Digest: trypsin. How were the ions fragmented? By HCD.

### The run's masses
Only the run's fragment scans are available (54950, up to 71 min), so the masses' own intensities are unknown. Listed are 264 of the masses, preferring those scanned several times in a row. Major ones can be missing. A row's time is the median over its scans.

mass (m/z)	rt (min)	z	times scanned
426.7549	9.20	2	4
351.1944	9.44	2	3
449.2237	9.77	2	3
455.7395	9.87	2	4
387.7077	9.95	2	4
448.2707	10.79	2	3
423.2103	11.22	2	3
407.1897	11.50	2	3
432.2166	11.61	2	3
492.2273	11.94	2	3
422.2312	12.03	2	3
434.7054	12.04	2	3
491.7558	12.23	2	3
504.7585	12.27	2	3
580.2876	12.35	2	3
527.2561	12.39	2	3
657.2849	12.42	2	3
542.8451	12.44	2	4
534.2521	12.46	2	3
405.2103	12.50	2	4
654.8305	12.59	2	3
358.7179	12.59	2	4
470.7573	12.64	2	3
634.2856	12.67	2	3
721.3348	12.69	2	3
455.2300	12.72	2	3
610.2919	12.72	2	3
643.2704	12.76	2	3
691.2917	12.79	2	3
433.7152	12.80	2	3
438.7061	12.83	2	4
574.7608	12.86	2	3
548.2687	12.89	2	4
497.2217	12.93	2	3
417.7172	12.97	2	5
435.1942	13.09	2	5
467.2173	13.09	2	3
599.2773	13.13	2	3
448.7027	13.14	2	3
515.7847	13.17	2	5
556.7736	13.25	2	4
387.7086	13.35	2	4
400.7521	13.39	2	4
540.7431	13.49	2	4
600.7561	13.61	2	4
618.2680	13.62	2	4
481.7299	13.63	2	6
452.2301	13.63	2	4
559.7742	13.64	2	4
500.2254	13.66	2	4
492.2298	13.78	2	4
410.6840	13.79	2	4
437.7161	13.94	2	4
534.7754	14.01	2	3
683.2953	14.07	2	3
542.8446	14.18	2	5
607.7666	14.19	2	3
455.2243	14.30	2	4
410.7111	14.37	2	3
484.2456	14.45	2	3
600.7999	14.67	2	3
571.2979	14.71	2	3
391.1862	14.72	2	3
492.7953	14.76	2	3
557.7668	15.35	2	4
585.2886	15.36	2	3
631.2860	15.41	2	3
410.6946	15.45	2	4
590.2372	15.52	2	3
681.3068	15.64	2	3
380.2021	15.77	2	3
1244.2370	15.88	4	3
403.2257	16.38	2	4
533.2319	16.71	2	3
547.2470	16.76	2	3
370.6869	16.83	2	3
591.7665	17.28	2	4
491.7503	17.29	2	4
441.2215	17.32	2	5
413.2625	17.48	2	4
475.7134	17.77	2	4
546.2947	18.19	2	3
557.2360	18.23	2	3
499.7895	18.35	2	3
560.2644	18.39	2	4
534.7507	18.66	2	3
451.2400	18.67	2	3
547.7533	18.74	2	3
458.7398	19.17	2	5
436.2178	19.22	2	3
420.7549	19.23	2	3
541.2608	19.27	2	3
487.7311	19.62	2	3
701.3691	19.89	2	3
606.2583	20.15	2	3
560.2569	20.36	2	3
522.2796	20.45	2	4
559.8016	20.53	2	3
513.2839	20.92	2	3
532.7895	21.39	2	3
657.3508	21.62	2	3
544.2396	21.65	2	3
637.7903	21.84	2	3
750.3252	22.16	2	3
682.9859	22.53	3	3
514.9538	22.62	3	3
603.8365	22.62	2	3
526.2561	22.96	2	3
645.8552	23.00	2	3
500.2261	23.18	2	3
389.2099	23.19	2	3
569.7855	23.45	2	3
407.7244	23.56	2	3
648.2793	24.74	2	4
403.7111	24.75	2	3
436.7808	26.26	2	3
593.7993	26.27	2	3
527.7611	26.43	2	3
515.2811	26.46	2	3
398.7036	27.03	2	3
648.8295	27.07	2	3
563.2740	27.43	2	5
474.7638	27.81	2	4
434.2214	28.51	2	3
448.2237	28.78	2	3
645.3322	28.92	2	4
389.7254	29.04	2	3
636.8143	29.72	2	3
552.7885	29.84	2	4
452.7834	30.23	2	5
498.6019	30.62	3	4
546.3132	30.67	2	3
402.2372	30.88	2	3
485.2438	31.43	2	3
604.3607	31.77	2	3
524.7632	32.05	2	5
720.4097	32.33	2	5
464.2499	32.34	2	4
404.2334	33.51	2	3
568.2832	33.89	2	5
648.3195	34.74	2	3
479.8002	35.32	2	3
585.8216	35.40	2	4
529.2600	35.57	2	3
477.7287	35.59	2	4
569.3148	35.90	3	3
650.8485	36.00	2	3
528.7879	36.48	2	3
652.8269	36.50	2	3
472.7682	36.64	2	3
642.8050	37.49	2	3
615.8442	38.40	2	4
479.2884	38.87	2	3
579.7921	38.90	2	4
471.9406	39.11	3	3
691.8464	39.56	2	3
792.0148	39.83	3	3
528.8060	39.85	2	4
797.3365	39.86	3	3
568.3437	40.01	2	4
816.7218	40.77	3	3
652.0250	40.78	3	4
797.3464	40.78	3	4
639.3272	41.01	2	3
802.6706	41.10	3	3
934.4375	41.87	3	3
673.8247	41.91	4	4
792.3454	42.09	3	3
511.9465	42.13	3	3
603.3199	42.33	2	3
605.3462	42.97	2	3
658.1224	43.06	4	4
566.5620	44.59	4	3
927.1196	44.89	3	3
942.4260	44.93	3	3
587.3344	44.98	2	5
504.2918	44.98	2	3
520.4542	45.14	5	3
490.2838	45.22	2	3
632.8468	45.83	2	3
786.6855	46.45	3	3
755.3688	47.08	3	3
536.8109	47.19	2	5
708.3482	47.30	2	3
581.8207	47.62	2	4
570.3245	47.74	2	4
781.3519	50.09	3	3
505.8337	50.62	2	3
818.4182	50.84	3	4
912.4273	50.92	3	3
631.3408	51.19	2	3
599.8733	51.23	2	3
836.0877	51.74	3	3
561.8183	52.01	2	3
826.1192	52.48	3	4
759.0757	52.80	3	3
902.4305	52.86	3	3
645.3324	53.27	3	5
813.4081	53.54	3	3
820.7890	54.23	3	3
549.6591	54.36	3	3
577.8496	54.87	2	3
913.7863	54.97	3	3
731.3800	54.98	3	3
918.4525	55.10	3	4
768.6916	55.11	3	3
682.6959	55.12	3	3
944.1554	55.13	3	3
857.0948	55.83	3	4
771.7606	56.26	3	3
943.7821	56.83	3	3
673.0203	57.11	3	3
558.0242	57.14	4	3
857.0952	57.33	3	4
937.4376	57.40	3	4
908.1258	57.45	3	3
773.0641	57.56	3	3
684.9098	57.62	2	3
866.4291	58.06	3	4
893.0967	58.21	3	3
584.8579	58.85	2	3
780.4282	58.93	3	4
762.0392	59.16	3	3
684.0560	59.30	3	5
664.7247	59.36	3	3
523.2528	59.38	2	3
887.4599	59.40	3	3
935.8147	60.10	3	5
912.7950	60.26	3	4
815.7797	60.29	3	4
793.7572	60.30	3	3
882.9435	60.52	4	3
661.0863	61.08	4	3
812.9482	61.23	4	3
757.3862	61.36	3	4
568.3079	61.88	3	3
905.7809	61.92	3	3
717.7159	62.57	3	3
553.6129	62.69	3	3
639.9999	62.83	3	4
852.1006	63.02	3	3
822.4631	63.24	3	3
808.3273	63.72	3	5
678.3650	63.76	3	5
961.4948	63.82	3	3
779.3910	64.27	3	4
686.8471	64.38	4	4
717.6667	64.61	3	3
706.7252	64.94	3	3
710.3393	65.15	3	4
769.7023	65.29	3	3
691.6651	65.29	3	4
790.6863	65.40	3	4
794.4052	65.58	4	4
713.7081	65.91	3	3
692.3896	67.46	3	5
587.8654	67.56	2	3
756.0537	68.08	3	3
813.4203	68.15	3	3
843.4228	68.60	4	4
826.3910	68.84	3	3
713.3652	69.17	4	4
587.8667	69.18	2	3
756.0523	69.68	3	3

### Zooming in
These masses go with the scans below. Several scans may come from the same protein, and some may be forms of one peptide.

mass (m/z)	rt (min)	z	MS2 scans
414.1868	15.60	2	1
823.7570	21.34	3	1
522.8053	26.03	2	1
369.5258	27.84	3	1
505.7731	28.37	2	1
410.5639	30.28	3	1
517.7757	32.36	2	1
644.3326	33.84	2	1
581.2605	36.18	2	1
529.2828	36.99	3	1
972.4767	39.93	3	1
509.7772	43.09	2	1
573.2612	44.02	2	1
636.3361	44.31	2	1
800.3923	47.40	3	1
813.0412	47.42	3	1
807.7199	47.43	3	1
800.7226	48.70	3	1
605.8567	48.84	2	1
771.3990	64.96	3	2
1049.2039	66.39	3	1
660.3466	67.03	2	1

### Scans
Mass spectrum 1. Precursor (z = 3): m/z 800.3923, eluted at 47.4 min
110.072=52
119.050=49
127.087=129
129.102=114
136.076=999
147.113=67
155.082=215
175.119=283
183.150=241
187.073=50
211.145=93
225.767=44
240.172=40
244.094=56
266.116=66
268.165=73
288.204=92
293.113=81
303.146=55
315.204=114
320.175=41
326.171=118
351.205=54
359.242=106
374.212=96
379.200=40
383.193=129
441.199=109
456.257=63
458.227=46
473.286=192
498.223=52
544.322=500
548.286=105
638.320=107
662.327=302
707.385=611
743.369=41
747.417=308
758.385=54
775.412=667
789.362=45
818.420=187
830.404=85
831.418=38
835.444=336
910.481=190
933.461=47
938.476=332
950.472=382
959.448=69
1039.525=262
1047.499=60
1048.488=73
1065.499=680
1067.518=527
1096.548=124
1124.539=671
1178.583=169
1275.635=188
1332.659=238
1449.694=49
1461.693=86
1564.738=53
Peak annotations: 127.09 = int(GP-CO); 136.08 = imm(Y); 155.08 = int(GP); 175.12 = y(1)+; 183.15 = int(PL-CO); 187.07 = int(EG); 211.15 = int(PL); 244.09 = int(EN); 268.17 = int(GPL); 288.20 = y(2)+; 293.11 = int(YE); 303.15 = b(2)-NH3+; 320.18 = b(2)+; 326.17 = int(PLD); 359.24 = y(3)+; 379.20 = b(6)-H2O++; 383.19 = int(GPLD); 441.20 = int(PLDD); 456.26 = y(4)-NH3+; 473.29 = y(4)+; 544.32 = y(5)+; 548.29 = b(4)+; 638.32 = y(11)++; 662.33 = b(5)+; 707.39 = y(6)+; 747.42 = a(6)+; 758.39 = b(6)-NH3+; 775.41 = b(6)+; 818.42 = y(7)-NH3+; 835.44 = y(7)+; 910.48 = a(7)+; 938.48 = b(7)+; 950.47 = y(8)+; 1039.53 = a(8)+; 1065.50 = y(9)+; 1067.52 = b(8)+; 1096.55 = a(9)+; 1124.54 = b(9)+; 1178.58 = y(10)+; 1275.64 = y(11)+; 1332.66 = y(12)+; 1449.69 = b(12)+; 1461.69 = y(13)+; 1564.74 = b(13)+
Shortlist:
#1 YRVENLYEGPLDDQYANAIR (confidence 0.99)

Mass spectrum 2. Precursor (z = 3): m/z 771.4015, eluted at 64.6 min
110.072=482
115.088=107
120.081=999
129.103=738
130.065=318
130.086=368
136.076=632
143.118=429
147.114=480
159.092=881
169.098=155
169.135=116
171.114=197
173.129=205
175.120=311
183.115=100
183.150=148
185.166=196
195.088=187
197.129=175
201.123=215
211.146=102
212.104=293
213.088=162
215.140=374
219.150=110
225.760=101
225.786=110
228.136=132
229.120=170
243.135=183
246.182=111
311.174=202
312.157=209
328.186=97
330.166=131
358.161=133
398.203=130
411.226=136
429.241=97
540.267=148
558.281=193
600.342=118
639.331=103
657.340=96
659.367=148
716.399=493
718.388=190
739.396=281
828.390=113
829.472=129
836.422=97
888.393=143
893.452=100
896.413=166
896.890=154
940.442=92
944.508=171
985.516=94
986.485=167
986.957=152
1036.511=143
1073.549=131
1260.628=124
Peak annotations: 129.10 = y(1)-H2O+; 130.09 = y(1)-NH3+; 147.11 = y(1)+; 159.09 = imm(W); 213.09 = b(2)-H2O+; 228.14 = int(IGG); 246.18 = y(2)+; 311.17 = int(VPN); 312.16 = b(3)-H2O+; 328.19 = int(VVE); 330.17 = b(3)+; 398.20 = int(PNVS); 411.23 = b(4)-H2O+; 429.24 = b(4)+; 540.27 = b(5)-H2O+; 558.28 = b(5)+; 639.33 = b(6)-H2O+; 657.34 = b(6)+; 659.37 = y(6)+; 716.40 = y(7)+; 829.47 = y(8)+; 944.51 = y(9)+; 1036.51 = b(10)-H2O+
Shortlist:
#1 ETVVEVPNVSWQDIGGLENVK (confidence 0.90)

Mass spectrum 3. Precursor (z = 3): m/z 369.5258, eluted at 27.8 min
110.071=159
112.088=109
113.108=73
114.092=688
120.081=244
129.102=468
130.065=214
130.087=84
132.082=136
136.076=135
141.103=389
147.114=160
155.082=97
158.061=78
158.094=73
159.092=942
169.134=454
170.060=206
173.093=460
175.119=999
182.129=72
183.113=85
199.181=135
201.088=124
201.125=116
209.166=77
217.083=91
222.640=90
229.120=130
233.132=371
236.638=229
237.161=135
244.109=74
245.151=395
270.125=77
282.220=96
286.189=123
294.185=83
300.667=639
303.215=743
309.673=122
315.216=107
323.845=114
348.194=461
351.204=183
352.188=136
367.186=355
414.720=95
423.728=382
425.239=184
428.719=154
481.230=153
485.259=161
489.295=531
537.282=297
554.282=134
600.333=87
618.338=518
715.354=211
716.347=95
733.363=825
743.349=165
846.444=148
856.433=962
Peak annotations: 112.09 = imm(R-NH3); 158.09 = y(1)-NH3+; 159.09 = imm(W); 175.12 = y(1)+; 201.13 = int(LD-CO); 229.12 = int(LD); 233.13 = a(2)+; 236.64 = y(3)-NH3++; 245.15 = y(3)++; 286.19 = y(2)-NH3+; 300.67 = y(4)-H2O++; 303.22 = y(2)+; 309.67 = y(4)++; 348.19 = precursor-CH4SO+++; 367.19 = y(5)++; 414.72 = y(6)-H2O++; 423.73 = y(6)++; 425.24 = b(4)-CH4SO+; 489.30 = y(3)+; 554.28 = b(5)-CH4SO+; 600.33 = y(4)-H2O+; 618.34 = y(4)+; 715.35 = y(5)-H2O+; 733.36 = y(5)+; 846.44 = y(6)+
Shortlist:
#1 M(ox)ILDEWKR (confidence 0.99)

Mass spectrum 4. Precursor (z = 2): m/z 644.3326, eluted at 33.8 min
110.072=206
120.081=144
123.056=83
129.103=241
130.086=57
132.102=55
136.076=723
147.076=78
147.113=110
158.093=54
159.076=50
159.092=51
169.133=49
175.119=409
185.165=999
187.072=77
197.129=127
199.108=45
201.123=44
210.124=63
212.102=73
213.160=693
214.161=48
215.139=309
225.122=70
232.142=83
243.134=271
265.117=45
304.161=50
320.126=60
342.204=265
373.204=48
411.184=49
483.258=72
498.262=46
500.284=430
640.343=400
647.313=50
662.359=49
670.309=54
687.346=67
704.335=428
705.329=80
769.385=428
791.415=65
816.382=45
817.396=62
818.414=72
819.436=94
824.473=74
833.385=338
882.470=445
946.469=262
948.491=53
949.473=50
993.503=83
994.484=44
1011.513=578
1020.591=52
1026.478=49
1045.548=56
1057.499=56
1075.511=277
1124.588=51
Peak annotations: 158.09 = y(1)-NH3+; 159.08 = int(EG-CO); 169.13 = int(PV-CO); 175.12 = y(1)+; 185.17 = a(2)+; 187.07 = int(EG); 197.13 = int(PV); 213.16 = b(2)+; 215.14 = int(LE-CO); 225.12 = int(LE-H2O); 243.13 = int(LE); 304.16 = y(2)+; 342.20 = b(3)+; 483.26 = y(4)-NH3+; 500.28 = y(4)+; 640.34 = y(6)-CH4SO+; 647.31 = y(5)+; 704.34 = y(6)+; 769.39 = y(7)-CH4SO+; 833.39 = y(7)+; 882.47 = y(8)-CH4SO+; 946.47 = y(8)+; 1011.51 = y(9)-CH4SO+; 1057.50 = y(9)-H2O+; 1075.51 = y(9)+
Shortlist:
#1 VLELEGM(ox)PVER (confidence 0.99)

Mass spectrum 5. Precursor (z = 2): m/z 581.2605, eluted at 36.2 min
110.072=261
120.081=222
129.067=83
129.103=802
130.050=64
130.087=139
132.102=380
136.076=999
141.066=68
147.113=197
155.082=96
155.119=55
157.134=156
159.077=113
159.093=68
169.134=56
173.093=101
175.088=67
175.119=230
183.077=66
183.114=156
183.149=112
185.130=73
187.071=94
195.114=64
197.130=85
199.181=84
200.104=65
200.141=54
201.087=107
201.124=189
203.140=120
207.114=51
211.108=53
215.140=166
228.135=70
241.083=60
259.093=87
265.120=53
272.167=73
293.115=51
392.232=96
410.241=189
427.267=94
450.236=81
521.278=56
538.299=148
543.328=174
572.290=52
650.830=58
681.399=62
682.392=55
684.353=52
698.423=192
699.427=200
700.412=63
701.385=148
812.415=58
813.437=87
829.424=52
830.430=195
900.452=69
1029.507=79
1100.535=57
Peak annotations: 120.08 = imm(F); 129.10 = y(1)-H2O+; 130.09 = y(1)-NH3+; 136.08 = imm(Y); 147.11 = y(1)+; 159.08 = a(2)+; 187.07 = b(2)+
Shortlist:
#1 ADELM(ox)EFYK (confidence 0.90)

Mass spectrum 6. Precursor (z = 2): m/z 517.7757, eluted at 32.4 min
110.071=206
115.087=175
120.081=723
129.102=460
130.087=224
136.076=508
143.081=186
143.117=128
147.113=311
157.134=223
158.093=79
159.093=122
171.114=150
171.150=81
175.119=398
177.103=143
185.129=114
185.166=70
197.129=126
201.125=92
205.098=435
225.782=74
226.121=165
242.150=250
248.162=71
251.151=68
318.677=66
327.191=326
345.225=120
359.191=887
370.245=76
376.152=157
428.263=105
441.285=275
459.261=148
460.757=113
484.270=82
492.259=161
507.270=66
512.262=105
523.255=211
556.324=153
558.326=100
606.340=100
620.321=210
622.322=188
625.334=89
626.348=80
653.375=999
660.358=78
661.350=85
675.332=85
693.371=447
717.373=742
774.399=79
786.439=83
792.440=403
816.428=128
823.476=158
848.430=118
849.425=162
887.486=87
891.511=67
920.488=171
Peak annotations: 120.08 = imm(F); 158.09 = y(1)-NH3+; 175.12 = y(1)+; 177.10 = a(2)+; 205.10 = b(2)+; 327.19 = y(6)-CH4SO++; 345.23 = y(3)+; 359.19 = y(6)++; 428.26 = y(4)-CH4SO+; 492.26 = y(4)+; 556.32 = y(5)-CH4SO+; 620.32 = y(5)+; 653.38 = y(6)-CH4SO+; 717.37 = y(6)+; 823.48 = y(8)-CH4SO+; 887.49 = y(8)+
Shortlist:
#1 FGLPQM(ox)AVR (confidence 0.99)

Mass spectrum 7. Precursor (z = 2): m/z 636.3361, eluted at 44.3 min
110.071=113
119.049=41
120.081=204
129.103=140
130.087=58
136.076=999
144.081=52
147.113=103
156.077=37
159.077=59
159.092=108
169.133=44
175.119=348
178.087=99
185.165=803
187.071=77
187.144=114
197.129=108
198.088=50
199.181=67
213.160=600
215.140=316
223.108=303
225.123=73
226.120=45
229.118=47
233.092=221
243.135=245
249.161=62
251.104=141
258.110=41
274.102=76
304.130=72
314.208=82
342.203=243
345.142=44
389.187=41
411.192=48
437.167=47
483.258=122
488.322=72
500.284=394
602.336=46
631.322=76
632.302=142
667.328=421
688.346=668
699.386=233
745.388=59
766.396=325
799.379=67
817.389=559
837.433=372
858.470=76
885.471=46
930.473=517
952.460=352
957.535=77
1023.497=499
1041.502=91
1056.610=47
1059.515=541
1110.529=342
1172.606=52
Against scan 4, the neutral mass is about 15.99 Da lighter. Recurring here: that scan's b(2)+, b(3)+, y(1)+ and y(4)+. Shifted by that mass: that scan's y(5)+ to 631.32, y(6)+ to 688.35, y(7)+ to 817.39, y(8)+ to 930.47, y(9)+ to 1059.52.
Peak annotations: 159.08 = int(EG-CO); 169.13 = int(PV-CO); 175.12 = y(1)+; 185.17 = a(2)+; 187.07 = int(EG); 197.13 = int(PV); 213.16 = b(2)+; 215.14 = int(LE-CO); 225.12 = int(LE-H2O); 229.12 = int(VE); 243.14 = int(LE); 314.21 = a(3)+; 342.20 = b(3)+; 483.26 = y(4)-NH3+; 500.28 = y(4)+; 631.32 = y(5)+; 688.35 = y(6)+; 799.38 = y(7)-H2O+; 817.39 = y(7)+; 930.47 = y(8)+; 1041.50 = y(9)-H2O+; 1059.52 = y(9)+; 1172.61 = y(10)+
Shortlist:
#1 VLELEGMPVER (confidence 0.99)

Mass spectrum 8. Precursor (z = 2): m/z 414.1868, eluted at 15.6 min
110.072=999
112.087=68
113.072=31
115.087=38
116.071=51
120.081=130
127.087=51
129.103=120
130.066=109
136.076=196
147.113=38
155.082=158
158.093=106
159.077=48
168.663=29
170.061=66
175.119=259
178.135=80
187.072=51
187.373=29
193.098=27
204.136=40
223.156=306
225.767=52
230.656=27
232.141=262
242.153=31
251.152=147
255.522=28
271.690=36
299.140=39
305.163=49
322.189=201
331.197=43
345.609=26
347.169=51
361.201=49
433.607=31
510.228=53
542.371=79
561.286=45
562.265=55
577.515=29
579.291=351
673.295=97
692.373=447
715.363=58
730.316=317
Peak annotations: 112.09 = imm(R-NH3); 127.09 = a(2)+; 136.08 = imm(Y); 155.08 = b(2)+; 158.09 = y(1)-NH3+; 175.12 = y(1)+; 232.14 = y(2)+; 347.17 = y(3)+; 510.23 = y(4)+; 673.30 = y(5)+; 730.32 = y(6)+
Shortlist:
#1 PGYYDGR (confidence 0.99)
Protein: Ribulose bisphosphate carboxylase small subunit, chloroplastic 3 (RBCS3, P07398) (or a close relative)

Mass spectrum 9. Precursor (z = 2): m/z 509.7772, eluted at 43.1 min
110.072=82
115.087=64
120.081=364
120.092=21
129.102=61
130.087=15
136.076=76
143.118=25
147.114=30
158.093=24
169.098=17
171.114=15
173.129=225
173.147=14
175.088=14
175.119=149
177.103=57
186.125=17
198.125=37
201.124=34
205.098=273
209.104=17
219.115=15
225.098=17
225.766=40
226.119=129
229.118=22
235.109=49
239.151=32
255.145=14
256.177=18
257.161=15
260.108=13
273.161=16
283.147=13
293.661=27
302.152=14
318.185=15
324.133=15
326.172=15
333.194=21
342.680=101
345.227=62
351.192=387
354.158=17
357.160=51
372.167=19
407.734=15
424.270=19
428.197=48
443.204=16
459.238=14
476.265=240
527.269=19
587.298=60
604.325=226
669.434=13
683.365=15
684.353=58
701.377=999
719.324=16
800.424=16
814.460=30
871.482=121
Against scan 6, this peptide measures about 16.00 Da lighter. The peaks in common include that scan's b(2)+, y(1)+ and y(3)+. Moved by the same mass, divided by the ion's charge: that scan's y(4)+ to 476.27, y(5)+ to 604.33, y(6)+ to 701.38, y(6)++ to 351.19, y(8)+ to 871.48.
Peak annotations: 120.08 = imm(F); 143.12 = int(GL-CO); 158.09 = y(1)-NH3+; 171.11 = int(GL); 175.12 = y(1)+; 177.10 = a(2)+; 198.13 = int(PQ-CO); 205.10 = b(2)+; 226.12 = int(PQ); 256.18 = y(2)-H2O+; 257.16 = y(2)-NH3+; 260.11 = int(QM); 302.15 = int(MAV); 318.19 = b(3)+; 342.68 = y(6)-NH3++; 345.23 = y(3)+; 351.19 = y(6)++; 357.16 = int(PQM); 407.73 = y(7)++; 428.20 = int(PQMA); 459.24 = y(4)-NH3+; 476.27 = y(4)+; 527.27 = int(PQMAV); 587.30 = y(5)-NH3+; 604.33 = y(5)+; 684.35 = y(6)-NH3+; 701.38 = y(6)+; 814.46 = y(7)+; 871.48 = y(8)+
Shortlist:
#1 FGLPQMAVR (confidence 0.99)

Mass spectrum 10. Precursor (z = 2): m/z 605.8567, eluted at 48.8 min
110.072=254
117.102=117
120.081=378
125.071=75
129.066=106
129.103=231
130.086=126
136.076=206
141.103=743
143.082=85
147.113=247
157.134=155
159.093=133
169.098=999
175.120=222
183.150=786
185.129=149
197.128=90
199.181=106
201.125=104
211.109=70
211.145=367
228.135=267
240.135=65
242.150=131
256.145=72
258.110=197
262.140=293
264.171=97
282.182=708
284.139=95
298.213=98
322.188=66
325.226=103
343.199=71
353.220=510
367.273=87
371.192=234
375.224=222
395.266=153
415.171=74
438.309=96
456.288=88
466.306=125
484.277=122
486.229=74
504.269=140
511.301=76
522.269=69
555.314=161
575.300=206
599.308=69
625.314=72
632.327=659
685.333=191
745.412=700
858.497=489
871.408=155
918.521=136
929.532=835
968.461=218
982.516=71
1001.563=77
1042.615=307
Peak annotations: 129.07 = int(GA); 129.10 = y(1)-H2O+; 130.09 = y(1)-NH3+; 141.10 = a(2)+; 147.11 = y(1)+; 157.13 = int(IA-CO); 169.10 = b(2)+; 183.15 = int(PI-CO); 185.13 = int(IA); 211.15 = int(PI); 258.11 = int(GAE); 262.14 = y(2)+; 264.17 = b(3)-H2O+; 282.18 = b(3)+; 298.21 = int(IAI); 325.23 = a(4)+; 353.22 = b(4)+; 371.19 = int(LGAE); 375.22 = y(3)+; 395.27 = int(PIAI); 438.31 = a(5)+; 466.31 = b(5)+; 504.27 = y(4)+; 575.30 = y(5)+; 632.33 = y(6)+; 745.41 = y(7)+; 858.50 = y(8)+; 929.53 = y(9)+; 1042.62 = y(10)+
Shortlist:
#1 APIAILGAEIDK (confidence 0.99)
Further peaks fit a co-eluting peptide: AAVPWYAEFR, 2+, precursor 605.30. Ions: 143.08 = b(2)+; 175.12 = y(1)+; 242.15 = b(3)+; 322.19 = y(2)+; 522.27 = y(4)+; 685.33 = y(5)+; 871.41 = y(6)+; 968.46 = y(7)+

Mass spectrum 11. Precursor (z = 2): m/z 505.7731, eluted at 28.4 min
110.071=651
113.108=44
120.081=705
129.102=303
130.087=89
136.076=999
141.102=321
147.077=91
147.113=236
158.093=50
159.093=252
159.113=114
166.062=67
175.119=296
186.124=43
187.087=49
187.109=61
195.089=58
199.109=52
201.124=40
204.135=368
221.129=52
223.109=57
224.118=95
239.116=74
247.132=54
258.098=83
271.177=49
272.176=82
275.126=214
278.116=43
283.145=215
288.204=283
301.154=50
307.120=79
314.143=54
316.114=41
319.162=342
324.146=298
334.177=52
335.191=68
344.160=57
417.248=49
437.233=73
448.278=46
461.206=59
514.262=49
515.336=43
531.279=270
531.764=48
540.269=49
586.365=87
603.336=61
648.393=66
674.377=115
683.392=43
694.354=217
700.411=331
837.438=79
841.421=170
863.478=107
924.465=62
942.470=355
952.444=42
Peak annotations: 120.08 = imm(F); 136.08 = imm(Y); 158.09 = y(1)-NH3+; 175.12 = y(1)+; 283.15 = a(2)+; 515.34 = y(4)+; 586.37 = y(5)+; 683.39 = y(6)-NH3+; 700.41 = y(6)+; 863.48 = y(7)+
Shortlist:
#1 FYNAQIVR (confidence 0.95)

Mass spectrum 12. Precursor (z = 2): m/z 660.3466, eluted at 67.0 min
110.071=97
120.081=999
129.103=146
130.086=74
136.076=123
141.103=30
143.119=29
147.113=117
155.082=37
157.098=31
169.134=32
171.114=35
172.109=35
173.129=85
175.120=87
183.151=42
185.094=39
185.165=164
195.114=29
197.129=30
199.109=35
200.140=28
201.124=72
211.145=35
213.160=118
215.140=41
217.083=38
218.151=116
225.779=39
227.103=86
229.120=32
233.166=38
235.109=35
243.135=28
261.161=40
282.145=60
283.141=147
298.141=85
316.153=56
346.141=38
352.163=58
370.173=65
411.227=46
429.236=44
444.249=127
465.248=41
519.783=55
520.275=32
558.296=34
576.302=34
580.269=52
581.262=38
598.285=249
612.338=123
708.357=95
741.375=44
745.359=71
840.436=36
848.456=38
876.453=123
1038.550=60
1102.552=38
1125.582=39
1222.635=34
Peak annotations: 129.10 = y(1)-H2O+; 130.09 = y(1)-NH3+; 147.11 = y(1)+; 195.11 = b(2)+; 200.14 = y(2)-H2O+; 201.12 = y(2)-NH3+; 218.15 = y(2)+; 282.15 = b(3)+; 298.14 = int(EPA); 444.25 = y(4)+; 519.78 = y(10)++; 612.34 = y(6)+; 708.36 = b(7)+; 741.38 = y(7)+; 840.44 = y(8)+; 848.46 = a(9)+; 876.45 = b(9)+; 1038.55 = y(10)+; 1102.55 = b(11)+; 1125.58 = y(11)+; 1222.64 = y(12)+
Shortlist:
#1 PPSPTVEPAPEAK (confidence 0.99)

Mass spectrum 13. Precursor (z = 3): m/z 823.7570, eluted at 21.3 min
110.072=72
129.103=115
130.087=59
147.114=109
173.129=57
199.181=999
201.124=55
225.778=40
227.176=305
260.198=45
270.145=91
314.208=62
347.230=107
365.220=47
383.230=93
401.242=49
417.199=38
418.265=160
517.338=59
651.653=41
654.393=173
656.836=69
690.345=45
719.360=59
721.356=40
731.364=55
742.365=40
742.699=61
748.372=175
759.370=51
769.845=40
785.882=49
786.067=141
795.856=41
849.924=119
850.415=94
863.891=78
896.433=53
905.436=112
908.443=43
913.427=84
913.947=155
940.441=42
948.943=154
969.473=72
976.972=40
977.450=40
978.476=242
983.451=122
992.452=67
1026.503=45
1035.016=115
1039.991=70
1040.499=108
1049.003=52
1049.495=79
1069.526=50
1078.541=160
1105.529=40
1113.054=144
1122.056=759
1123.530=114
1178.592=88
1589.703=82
Peak annotations: 110.07 = imm(H); 129.10 = y(1)-H2O+; 130.09 = y(1)-NH3+; 147.11 = y(1)+; 199.18 = a(2)+; 201.12 = y(4)-NH3++; 227.18 = b(2)+; 260.20 = y(2)+; 314.21 = b(3)+; 347.23 = y(3)+; 383.23 = b(4)-H2O+; 401.24 = b(4)+; 417.20 = int(SSIE); 418.27 = y(4)+; 517.34 = y(5)+; 654.39 = y(6)+; 656.84 = y(12)++; 719.36 = y(19)+++; 721.36 = y(13)++; 748.37 = y(20)+++; 785.88 = y(14)++; 786.07 = y(21)+++; 849.92 = y(15)++; 905.44 = y(16)-NH3++; 908.44 = b(16)++; 913.95 = y(16)++; 969.47 = y(17)-H2O++; 976.97 = b(17)++; 978.48 = y(17)++; 1026.50 = b(18)++; 1035.02 = y(18)++; 1069.53 = y(10)+; 1078.54 = y(19)++; 1105.53 = b(20)++; 1113.05 = y(20)-H2O++; 1122.06 = y(20)++; 1178.59 = y(21)++
Shortlist:
#1 IISSIEQKEESRGNEDHVASIK (confidence 0.99)

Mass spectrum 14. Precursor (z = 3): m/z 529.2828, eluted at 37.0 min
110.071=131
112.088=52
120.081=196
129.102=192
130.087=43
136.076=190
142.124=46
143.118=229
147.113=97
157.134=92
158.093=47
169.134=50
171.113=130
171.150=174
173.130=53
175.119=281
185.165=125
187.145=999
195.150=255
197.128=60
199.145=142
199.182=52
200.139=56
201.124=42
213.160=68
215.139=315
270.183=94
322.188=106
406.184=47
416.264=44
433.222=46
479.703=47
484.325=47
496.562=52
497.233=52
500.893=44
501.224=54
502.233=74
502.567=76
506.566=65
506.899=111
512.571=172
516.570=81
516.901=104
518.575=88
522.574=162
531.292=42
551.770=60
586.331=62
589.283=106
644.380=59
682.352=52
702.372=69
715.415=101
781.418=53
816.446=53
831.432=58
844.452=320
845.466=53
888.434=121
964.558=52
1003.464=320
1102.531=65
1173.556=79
Peak annotations: 110.07 = imm(H); 112.09 = imm(R-NH3); 136.08 = imm(Y); 158.09 = y(1)-NH3+; 175.12 = y(1)+; 187.15 = a(2)+; 197.13 = b(2)-H2O+; 215.14 = b(2)+; 270.18 = int(VVA); 502.23 = y(8)++; 551.77 = y(9)++; 589.28 = y(4)+; 702.37 = y(5)+; 888.43 = y(7)+; 1003.46 = y(8)+; 1102.53 = y(9)+; 1173.56 = y(10)+
Shortlist:
#1 TIVVAVN(deam)GEIYNHR (confidence 0.99)

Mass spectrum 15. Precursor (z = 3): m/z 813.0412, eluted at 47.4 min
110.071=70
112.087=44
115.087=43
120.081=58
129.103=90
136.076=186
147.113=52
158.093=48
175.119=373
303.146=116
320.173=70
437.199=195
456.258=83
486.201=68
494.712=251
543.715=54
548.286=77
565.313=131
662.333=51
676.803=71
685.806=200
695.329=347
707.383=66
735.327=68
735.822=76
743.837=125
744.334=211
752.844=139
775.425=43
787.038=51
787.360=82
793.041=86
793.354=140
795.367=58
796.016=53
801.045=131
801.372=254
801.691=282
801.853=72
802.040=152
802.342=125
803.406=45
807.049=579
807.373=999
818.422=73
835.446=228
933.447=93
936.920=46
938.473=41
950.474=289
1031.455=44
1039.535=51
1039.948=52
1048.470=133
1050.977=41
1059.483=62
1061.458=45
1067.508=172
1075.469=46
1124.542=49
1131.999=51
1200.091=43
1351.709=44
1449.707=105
Against scan 1, the neutral mass is about 37.95 Da heavier. The peaks in common include scan 1's b(6)+, b(7)+, b(8)+, b(9)+, y(1)+, y(6)+, y(7)+ and y(8)+.
Peak annotations: 112.09 = imm(R-NH3); 136.08 = imm(Y); 158.09 = y(1)-NH3+; 175.12 = y(1)+; 303.15 = b(2)-NH3+; 320.17 = b(2)+; 456.26 = y(4)-NH3+; 543.72 = y(9)-NH3++; 548.29 = b(4)+; 662.33 = b(5)+; 676.80 = y(12)-H2O++; 685.81 = y(12)++; 707.38 = y(6)+; 735.33 = b(12)-H2O++; 735.82 = b(12)-NH3++; 744.33 = b(12)++; 775.43 = b(6)+; 801.85 = b(13)++; 807.05 = precursor-H2O+++; 807.37 = precursor-NH3+++; 818.42 = y(7)-NH3+; 835.45 = y(7)+; 933.45 = y(8)-NH3+; 936.92 = y(16)-NH3++; 938.47 = b(7)+; 950.47 = y(8)+; 1039.95 = b(17)++; 1050.98 = y(18)-NH3++; 1059.48 = y(18)++; 1067.51 = b(8)+; 1075.47 = b(18)++; 1124.54 = b(9)+; 1132.00 = b(19)++
Shortlist:
#1 YRVENLYEGPLDDQYANAIR with a calcium ion in place of two protons (+37.947 Da); the site is not settled (confidence 0.90)

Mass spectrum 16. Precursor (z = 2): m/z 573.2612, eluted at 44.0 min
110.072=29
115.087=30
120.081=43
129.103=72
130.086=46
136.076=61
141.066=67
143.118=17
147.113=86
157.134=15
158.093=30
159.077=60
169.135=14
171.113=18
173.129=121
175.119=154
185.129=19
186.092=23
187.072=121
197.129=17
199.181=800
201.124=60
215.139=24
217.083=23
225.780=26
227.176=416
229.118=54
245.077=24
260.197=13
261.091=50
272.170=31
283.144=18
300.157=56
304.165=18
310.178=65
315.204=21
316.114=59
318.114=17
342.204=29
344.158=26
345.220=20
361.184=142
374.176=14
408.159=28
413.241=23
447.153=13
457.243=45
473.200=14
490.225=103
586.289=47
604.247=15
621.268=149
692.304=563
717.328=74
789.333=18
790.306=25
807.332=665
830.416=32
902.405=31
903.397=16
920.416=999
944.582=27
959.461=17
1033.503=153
Peak annotations: 120.08 = imm(F); 129.10 = y(1)-H2O+; 130.09 = y(1)-NH3+; 136.08 = imm(Y); 147.11 = y(1)+; 159.08 = a(2)+; 187.07 = b(2)+; 310.18 = y(2)+; 316.11 = b(3)+; 457.24 = y(3)+; 586.29 = y(4)+; 717.33 = y(5)+; 830.42 = y(6)+; 959.46 = y(7)+
Shortlist:
#1 ADELMEFYK (confidence 0.90)
Further peaks fit a co-eluting peptide: LLLDAMEGER, 2+, precursor 573.79. Ions: 175.12 = y(1)+; 227.18 = b(2)+; 361.18 = y(3)+; 490.23 = y(4)+; 621.27 = y(5)+; 692.30 = y(6)+; 807.33 = y(7)+; 920.42 = y(8)+; 1033.50 = y(9)+

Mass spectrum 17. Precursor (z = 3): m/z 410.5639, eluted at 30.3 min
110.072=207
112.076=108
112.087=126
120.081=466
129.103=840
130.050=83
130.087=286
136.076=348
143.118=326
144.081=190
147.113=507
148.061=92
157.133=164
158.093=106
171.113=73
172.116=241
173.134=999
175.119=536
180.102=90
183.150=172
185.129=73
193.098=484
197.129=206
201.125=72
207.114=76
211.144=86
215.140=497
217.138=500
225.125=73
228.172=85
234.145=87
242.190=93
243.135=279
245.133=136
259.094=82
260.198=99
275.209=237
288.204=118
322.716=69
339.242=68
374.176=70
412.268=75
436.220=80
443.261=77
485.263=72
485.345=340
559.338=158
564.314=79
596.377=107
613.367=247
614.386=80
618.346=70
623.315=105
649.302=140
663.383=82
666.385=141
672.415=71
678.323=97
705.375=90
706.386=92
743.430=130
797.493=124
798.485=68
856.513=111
Peak annotations: 129.10 = y(1)-H2O+; 130.09 = y(1)-NH3+; 147.11 = y(1)+; 217.14 = a(2)+; 245.13 = b(2)+; 275.21 = y(2)+; 339.24 = int(PIK); 374.18 = b(3)+; 485.26 = int(LELE); 485.35 = y(4)+; 596.38 = y(5)-H2O+; 614.39 = y(5)+; 743.43 = y(6)+; 856.51 = y(7)+
Shortlist:
#1 MLELEEPIKK (confidence 0.99)

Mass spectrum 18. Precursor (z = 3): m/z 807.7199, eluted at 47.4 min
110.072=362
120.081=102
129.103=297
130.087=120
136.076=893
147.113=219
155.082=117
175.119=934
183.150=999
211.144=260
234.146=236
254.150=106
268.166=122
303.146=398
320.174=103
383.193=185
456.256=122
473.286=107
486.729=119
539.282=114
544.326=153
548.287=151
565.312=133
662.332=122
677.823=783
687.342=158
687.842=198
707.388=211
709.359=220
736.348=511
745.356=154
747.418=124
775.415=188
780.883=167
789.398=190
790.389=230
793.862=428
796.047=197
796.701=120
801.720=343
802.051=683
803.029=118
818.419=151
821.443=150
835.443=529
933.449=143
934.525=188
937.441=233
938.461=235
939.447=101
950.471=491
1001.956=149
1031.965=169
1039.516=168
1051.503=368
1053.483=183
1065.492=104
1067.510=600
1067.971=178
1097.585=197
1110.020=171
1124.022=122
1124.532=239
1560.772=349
Relative to scan 1, this peptide measures about 21.98 Da heavier. Recurring here: that scan's b(8)+, b(9)+, y(1)+, y(4)+, y(5)+, y(6)+, y(7)+ and y(8)+.
Peak annotations: 136.08 = imm(Y); 155.08 = int(GP); 175.12 = y(1)+; 183.15 = int(PL-CO); 211.14 = int(PL); 268.17 = int(GPL); 303.15 = b(2)-NH3+; 320.17 = b(2)+; 456.26 = y(4)-NH3+; 473.29 = y(4)+; 544.33 = y(5)+; 548.29 = b(4)+; 662.33 = b(5)+; 677.82 = y(12)++; 707.39 = y(6)+; 736.35 = b(12)++; 747.42 = a(6)+; 775.42 = b(6)+; 793.86 = b(13)++; 801.72 = precursor-H2O+++; 802.05 = precursor-NH3+++; 818.42 = y(7)-NH3+; 835.44 = y(7)+; 933.45 = y(8)-NH3+; 937.44 = y(16)++; 938.46 = b(7)+; 950.47 = y(8)+; 1001.96 = y(17)++; 1031.97 = b(17)++; 1051.50 = y(18)++; 1067.51 = b(8)+; 1124.02 = b(19)++; 1124.53 = b(9)+
Shortlist:
#1 YRVENLYEGPLDDQYANAIR plus a sodium ion in place of a proton (+21.982 Da), site not determined (confidence 0.90)

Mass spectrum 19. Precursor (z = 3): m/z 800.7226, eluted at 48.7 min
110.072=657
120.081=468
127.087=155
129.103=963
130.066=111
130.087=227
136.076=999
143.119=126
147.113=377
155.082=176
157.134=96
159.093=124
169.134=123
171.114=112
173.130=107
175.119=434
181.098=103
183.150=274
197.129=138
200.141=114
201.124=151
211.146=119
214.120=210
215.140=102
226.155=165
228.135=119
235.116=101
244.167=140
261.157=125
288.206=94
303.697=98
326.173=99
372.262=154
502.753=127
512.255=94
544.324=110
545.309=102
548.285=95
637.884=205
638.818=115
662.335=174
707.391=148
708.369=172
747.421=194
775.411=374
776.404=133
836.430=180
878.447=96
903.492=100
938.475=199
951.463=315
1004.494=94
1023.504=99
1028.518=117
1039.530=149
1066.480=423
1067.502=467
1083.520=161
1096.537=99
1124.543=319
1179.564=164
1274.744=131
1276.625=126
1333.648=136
Compared with scan 1, this peptide measures about 0.99 Da heavier. Shared peaks include that scan's b(4)+, b(5)+, b(6)+, b(7)+, b(8)+, b(9)+, y(1)+ and y(2)+. Shifted by that mass: that scan's y(5)+ to 545.31, y(6)+ to 708.37, y(7)+ to 836.43, y(8)+ to 951.46, y(9)+ to 1066.48.
Peak annotations: 136.08 = imm(Y); 175.12 = y(1)+; 288.21 = y(2)+; 326.17 = int(PLD); 545.31 = y(5)+; 548.29 = b(4)+; 638.82 = y(11)++; 662.34 = b(5)+; 708.37 = y(6)+; 747.42 = a(6)+; 775.41 = b(6)+; 836.43 = y(7)+; 938.48 = b(7)+; 951.46 = y(8)+; 1039.53 = a(8)+; 1066.48 = y(9)+; 1067.50 = b(8)+; 1124.54 = b(9)+; 1179.56 = y(10)+; 1276.63 = y(11)+; 1333.65 = y(12)+
Shortlist:
#1 YRVENLYEGPLDDQYAN(deam)AIR (confidence 0.55)
#2 YRVENLYEGPLDDQ(deam)YANAIR (confidence 0.45)
Localization is not certain.

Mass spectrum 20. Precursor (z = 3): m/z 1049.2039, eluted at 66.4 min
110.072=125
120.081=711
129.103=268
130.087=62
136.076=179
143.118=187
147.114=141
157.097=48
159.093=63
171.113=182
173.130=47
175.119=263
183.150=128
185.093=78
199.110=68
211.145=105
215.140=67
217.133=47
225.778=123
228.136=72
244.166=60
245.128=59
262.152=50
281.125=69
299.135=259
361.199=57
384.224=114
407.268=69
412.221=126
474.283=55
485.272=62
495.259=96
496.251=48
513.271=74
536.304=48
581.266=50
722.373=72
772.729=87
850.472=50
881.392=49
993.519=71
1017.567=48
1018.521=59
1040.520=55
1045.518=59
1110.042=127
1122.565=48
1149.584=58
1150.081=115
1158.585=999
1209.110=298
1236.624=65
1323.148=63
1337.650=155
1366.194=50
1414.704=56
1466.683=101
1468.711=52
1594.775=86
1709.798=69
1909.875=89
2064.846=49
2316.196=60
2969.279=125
Peak annotations: 120.08 = imm(F); 136.08 = imm(Y); 143.12 = a(2)+; 157.10 = int(PS-CO); 159.09 = imm(W); 171.11 = b(2)+; 175.12 = y(1)+; 183.15 = int(PL-CO); 185.09 = int(PS); 199.11 = int(TP); 211.15 = int(PL); 215.14 = int(IT); 217.13 = int(FP-CO); 228.14 = int(NI); 245.13 = int(FP); 281.13 = int(PSN-H2O); 299.14 = int(PSN); 361.20 = y(2)+; 407.27 = int(PPLV); 412.22 = int(PSNI); 474.28 = y(3)+; 536.30 = int(PPLVE); 993.52 = y(7)+; 1110.04 = y(18)++; 1122.57 = y(8)+; 1149.58 = y(19)-H2O++; 1150.08 = y(19)-NH3++; 1158.59 = y(19)++; 1209.11 = y(20)++; 1236.62 = y(9)+; 1337.65 = y(10)+; 1366.19 = y(23)++; 1414.70 = y(24)++; 1466.68 = y(11)+; 1594.78 = y(12)+; 1709.80 = y(13)+; 1909.88 = y(15)+; 2316.20 = y(19)+
Shortlist:
#1 GIFPSNITPPLVEADKETNEENYLLWR (confidence 0.99)

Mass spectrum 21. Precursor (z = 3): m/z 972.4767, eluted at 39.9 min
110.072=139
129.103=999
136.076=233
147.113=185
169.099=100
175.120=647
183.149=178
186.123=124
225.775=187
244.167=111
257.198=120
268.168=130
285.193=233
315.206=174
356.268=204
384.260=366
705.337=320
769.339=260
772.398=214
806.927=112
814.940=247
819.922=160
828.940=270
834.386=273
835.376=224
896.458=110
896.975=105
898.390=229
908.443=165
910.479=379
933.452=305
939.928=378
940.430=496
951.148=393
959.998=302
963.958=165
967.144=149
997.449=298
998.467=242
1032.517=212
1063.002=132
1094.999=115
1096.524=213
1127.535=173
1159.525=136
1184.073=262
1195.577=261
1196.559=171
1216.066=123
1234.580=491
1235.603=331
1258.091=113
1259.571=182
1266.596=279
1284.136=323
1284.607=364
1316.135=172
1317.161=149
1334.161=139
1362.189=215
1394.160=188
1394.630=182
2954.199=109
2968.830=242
Peak annotations: 136.08 = imm(Y); 169.10 = b(2)-NH3+; 175.12 = y(1)+; 186.12 = b(2)+; 257.20 = a(3)+; 268.17 = b(3)-NH3+; 285.19 = b(3)+; 356.27 = a(4)+; 384.26 = b(4)+; 705.34 = y(6)-CH4SO+; 769.34 = y(6)+; 772.40 = b(15)++; 819.92 = b(16)-H2O++; 828.94 = b(16)++; 896.46 = b(9)-NH3+; 898.39 = y(7)+; 910.48 = b(17)++; 933.45 = y(8)-CH4SO+; 951.15 = precursor-CH4SO+++; 960.00 = b(18)++; 997.45 = y(8)+; 1032.52 = y(9)-CH4SO+; 1063.00 = y(19)-CH4SO++; 1095.00 = y(19)++; 1096.52 = y(9)+; 1127.54 = y(20)-CH4SO++; 1159.53 = y(20)++; 1184.07 = y(21)-CH4SO++; 1195.58 = y(10)-CH4SO+; 1216.07 = y(21)++; 1258.09 = y(22)-NH3++; 1259.57 = y(10)+; 1266.60 = y(22)++; 1284.14 = y(23)-CH4SO++; 1316.14 = y(23)++; 1394.16 = y(25)++
Shortlist:
#1 KGVVTLEEGRGSENSLYVVEGM(ox)QFDR (confidence 0.99)

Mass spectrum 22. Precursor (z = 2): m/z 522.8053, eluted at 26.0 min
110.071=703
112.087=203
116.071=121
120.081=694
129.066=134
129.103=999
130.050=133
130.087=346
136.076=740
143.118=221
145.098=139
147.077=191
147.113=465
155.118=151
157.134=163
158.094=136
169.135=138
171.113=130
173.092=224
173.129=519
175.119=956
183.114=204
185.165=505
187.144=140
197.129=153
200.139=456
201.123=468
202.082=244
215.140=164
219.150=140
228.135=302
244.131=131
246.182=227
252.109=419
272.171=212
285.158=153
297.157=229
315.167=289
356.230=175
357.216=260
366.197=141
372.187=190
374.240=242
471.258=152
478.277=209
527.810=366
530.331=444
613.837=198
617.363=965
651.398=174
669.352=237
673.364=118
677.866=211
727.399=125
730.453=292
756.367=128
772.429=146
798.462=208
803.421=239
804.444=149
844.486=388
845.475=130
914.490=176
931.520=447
Peak annotations: 129.10 = y(1)-H2O+; 130.09 = y(1)-NH3+; 147.11 = y(1)+; 173.13 = a(2)+; 183.11 = b(2)-H2O+; 201.12 = b(2)+; 244.13 = int(SGV); 246.18 = y(2)+; 285.16 = int(GVQ); 297.16 = b(3)-H2O+; 315.17 = b(3)+; 356.23 = y(3)-H2O+; 357.22 = y(3)-NH3+; 372.19 = int(NLSG); 374.24 = y(3)+; 530.33 = y(5)+; 617.36 = y(6)+; 730.45 = y(7)+; 844.49 = y(8)+; 914.49 = y(9)-NH3+; 931.52 = y(9)+
Shortlist:
#1 LSNLSGVQVK (confidence 0.99)

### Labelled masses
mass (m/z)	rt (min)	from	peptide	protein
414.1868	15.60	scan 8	PGYYDGR	RBCS3 (or a close relative)
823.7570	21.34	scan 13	IISSIEQKEESRGNEDHVASIK	-
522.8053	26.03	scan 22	LSNLSGVQVK	-
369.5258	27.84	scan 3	M(ox)ILDEWKR	-
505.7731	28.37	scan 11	FYNAQIVR	-
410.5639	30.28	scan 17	MLELEEPIKK	-
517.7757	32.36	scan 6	FGLPQM(ox)AVR	-
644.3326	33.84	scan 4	VLELEGM(ox)PVER	-
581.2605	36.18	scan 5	ADELM(ox)EFYK	-
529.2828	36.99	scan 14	TIVVAVN(deam)GEIYNHR	-
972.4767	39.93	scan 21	KGVVTLEEGRGSENSLYVVEGM(ox)QFDR	-
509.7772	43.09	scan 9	FGLPQMAVR	-
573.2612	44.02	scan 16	ADELMEFYK	-
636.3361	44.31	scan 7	VLELEGMPVER	-
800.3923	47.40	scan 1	YRVENLYEGPLDDQYANAIR	-
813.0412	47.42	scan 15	YRVENLYEGPLDDQYANAIR with a calcium ion in place of two protons (+37.947 Da); the site is not settled	-
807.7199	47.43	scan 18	YRVENLYEGPLDDQYANAIR, carrying a sodium ion in place of a proton (+21.982 Da) at an undetermined site	-
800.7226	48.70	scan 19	YRVENLYEGPLDDQYAN(deam)AIR (site uncertain)	-
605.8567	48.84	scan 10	APIAILGAEIDK	-
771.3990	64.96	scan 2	ETVVEVPNVSWQDIGGLENVK	-
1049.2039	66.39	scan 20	GIFPSNITPPLVEADKETNEENYLLWR	-
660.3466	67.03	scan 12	PPSPTVEPAPEAK	-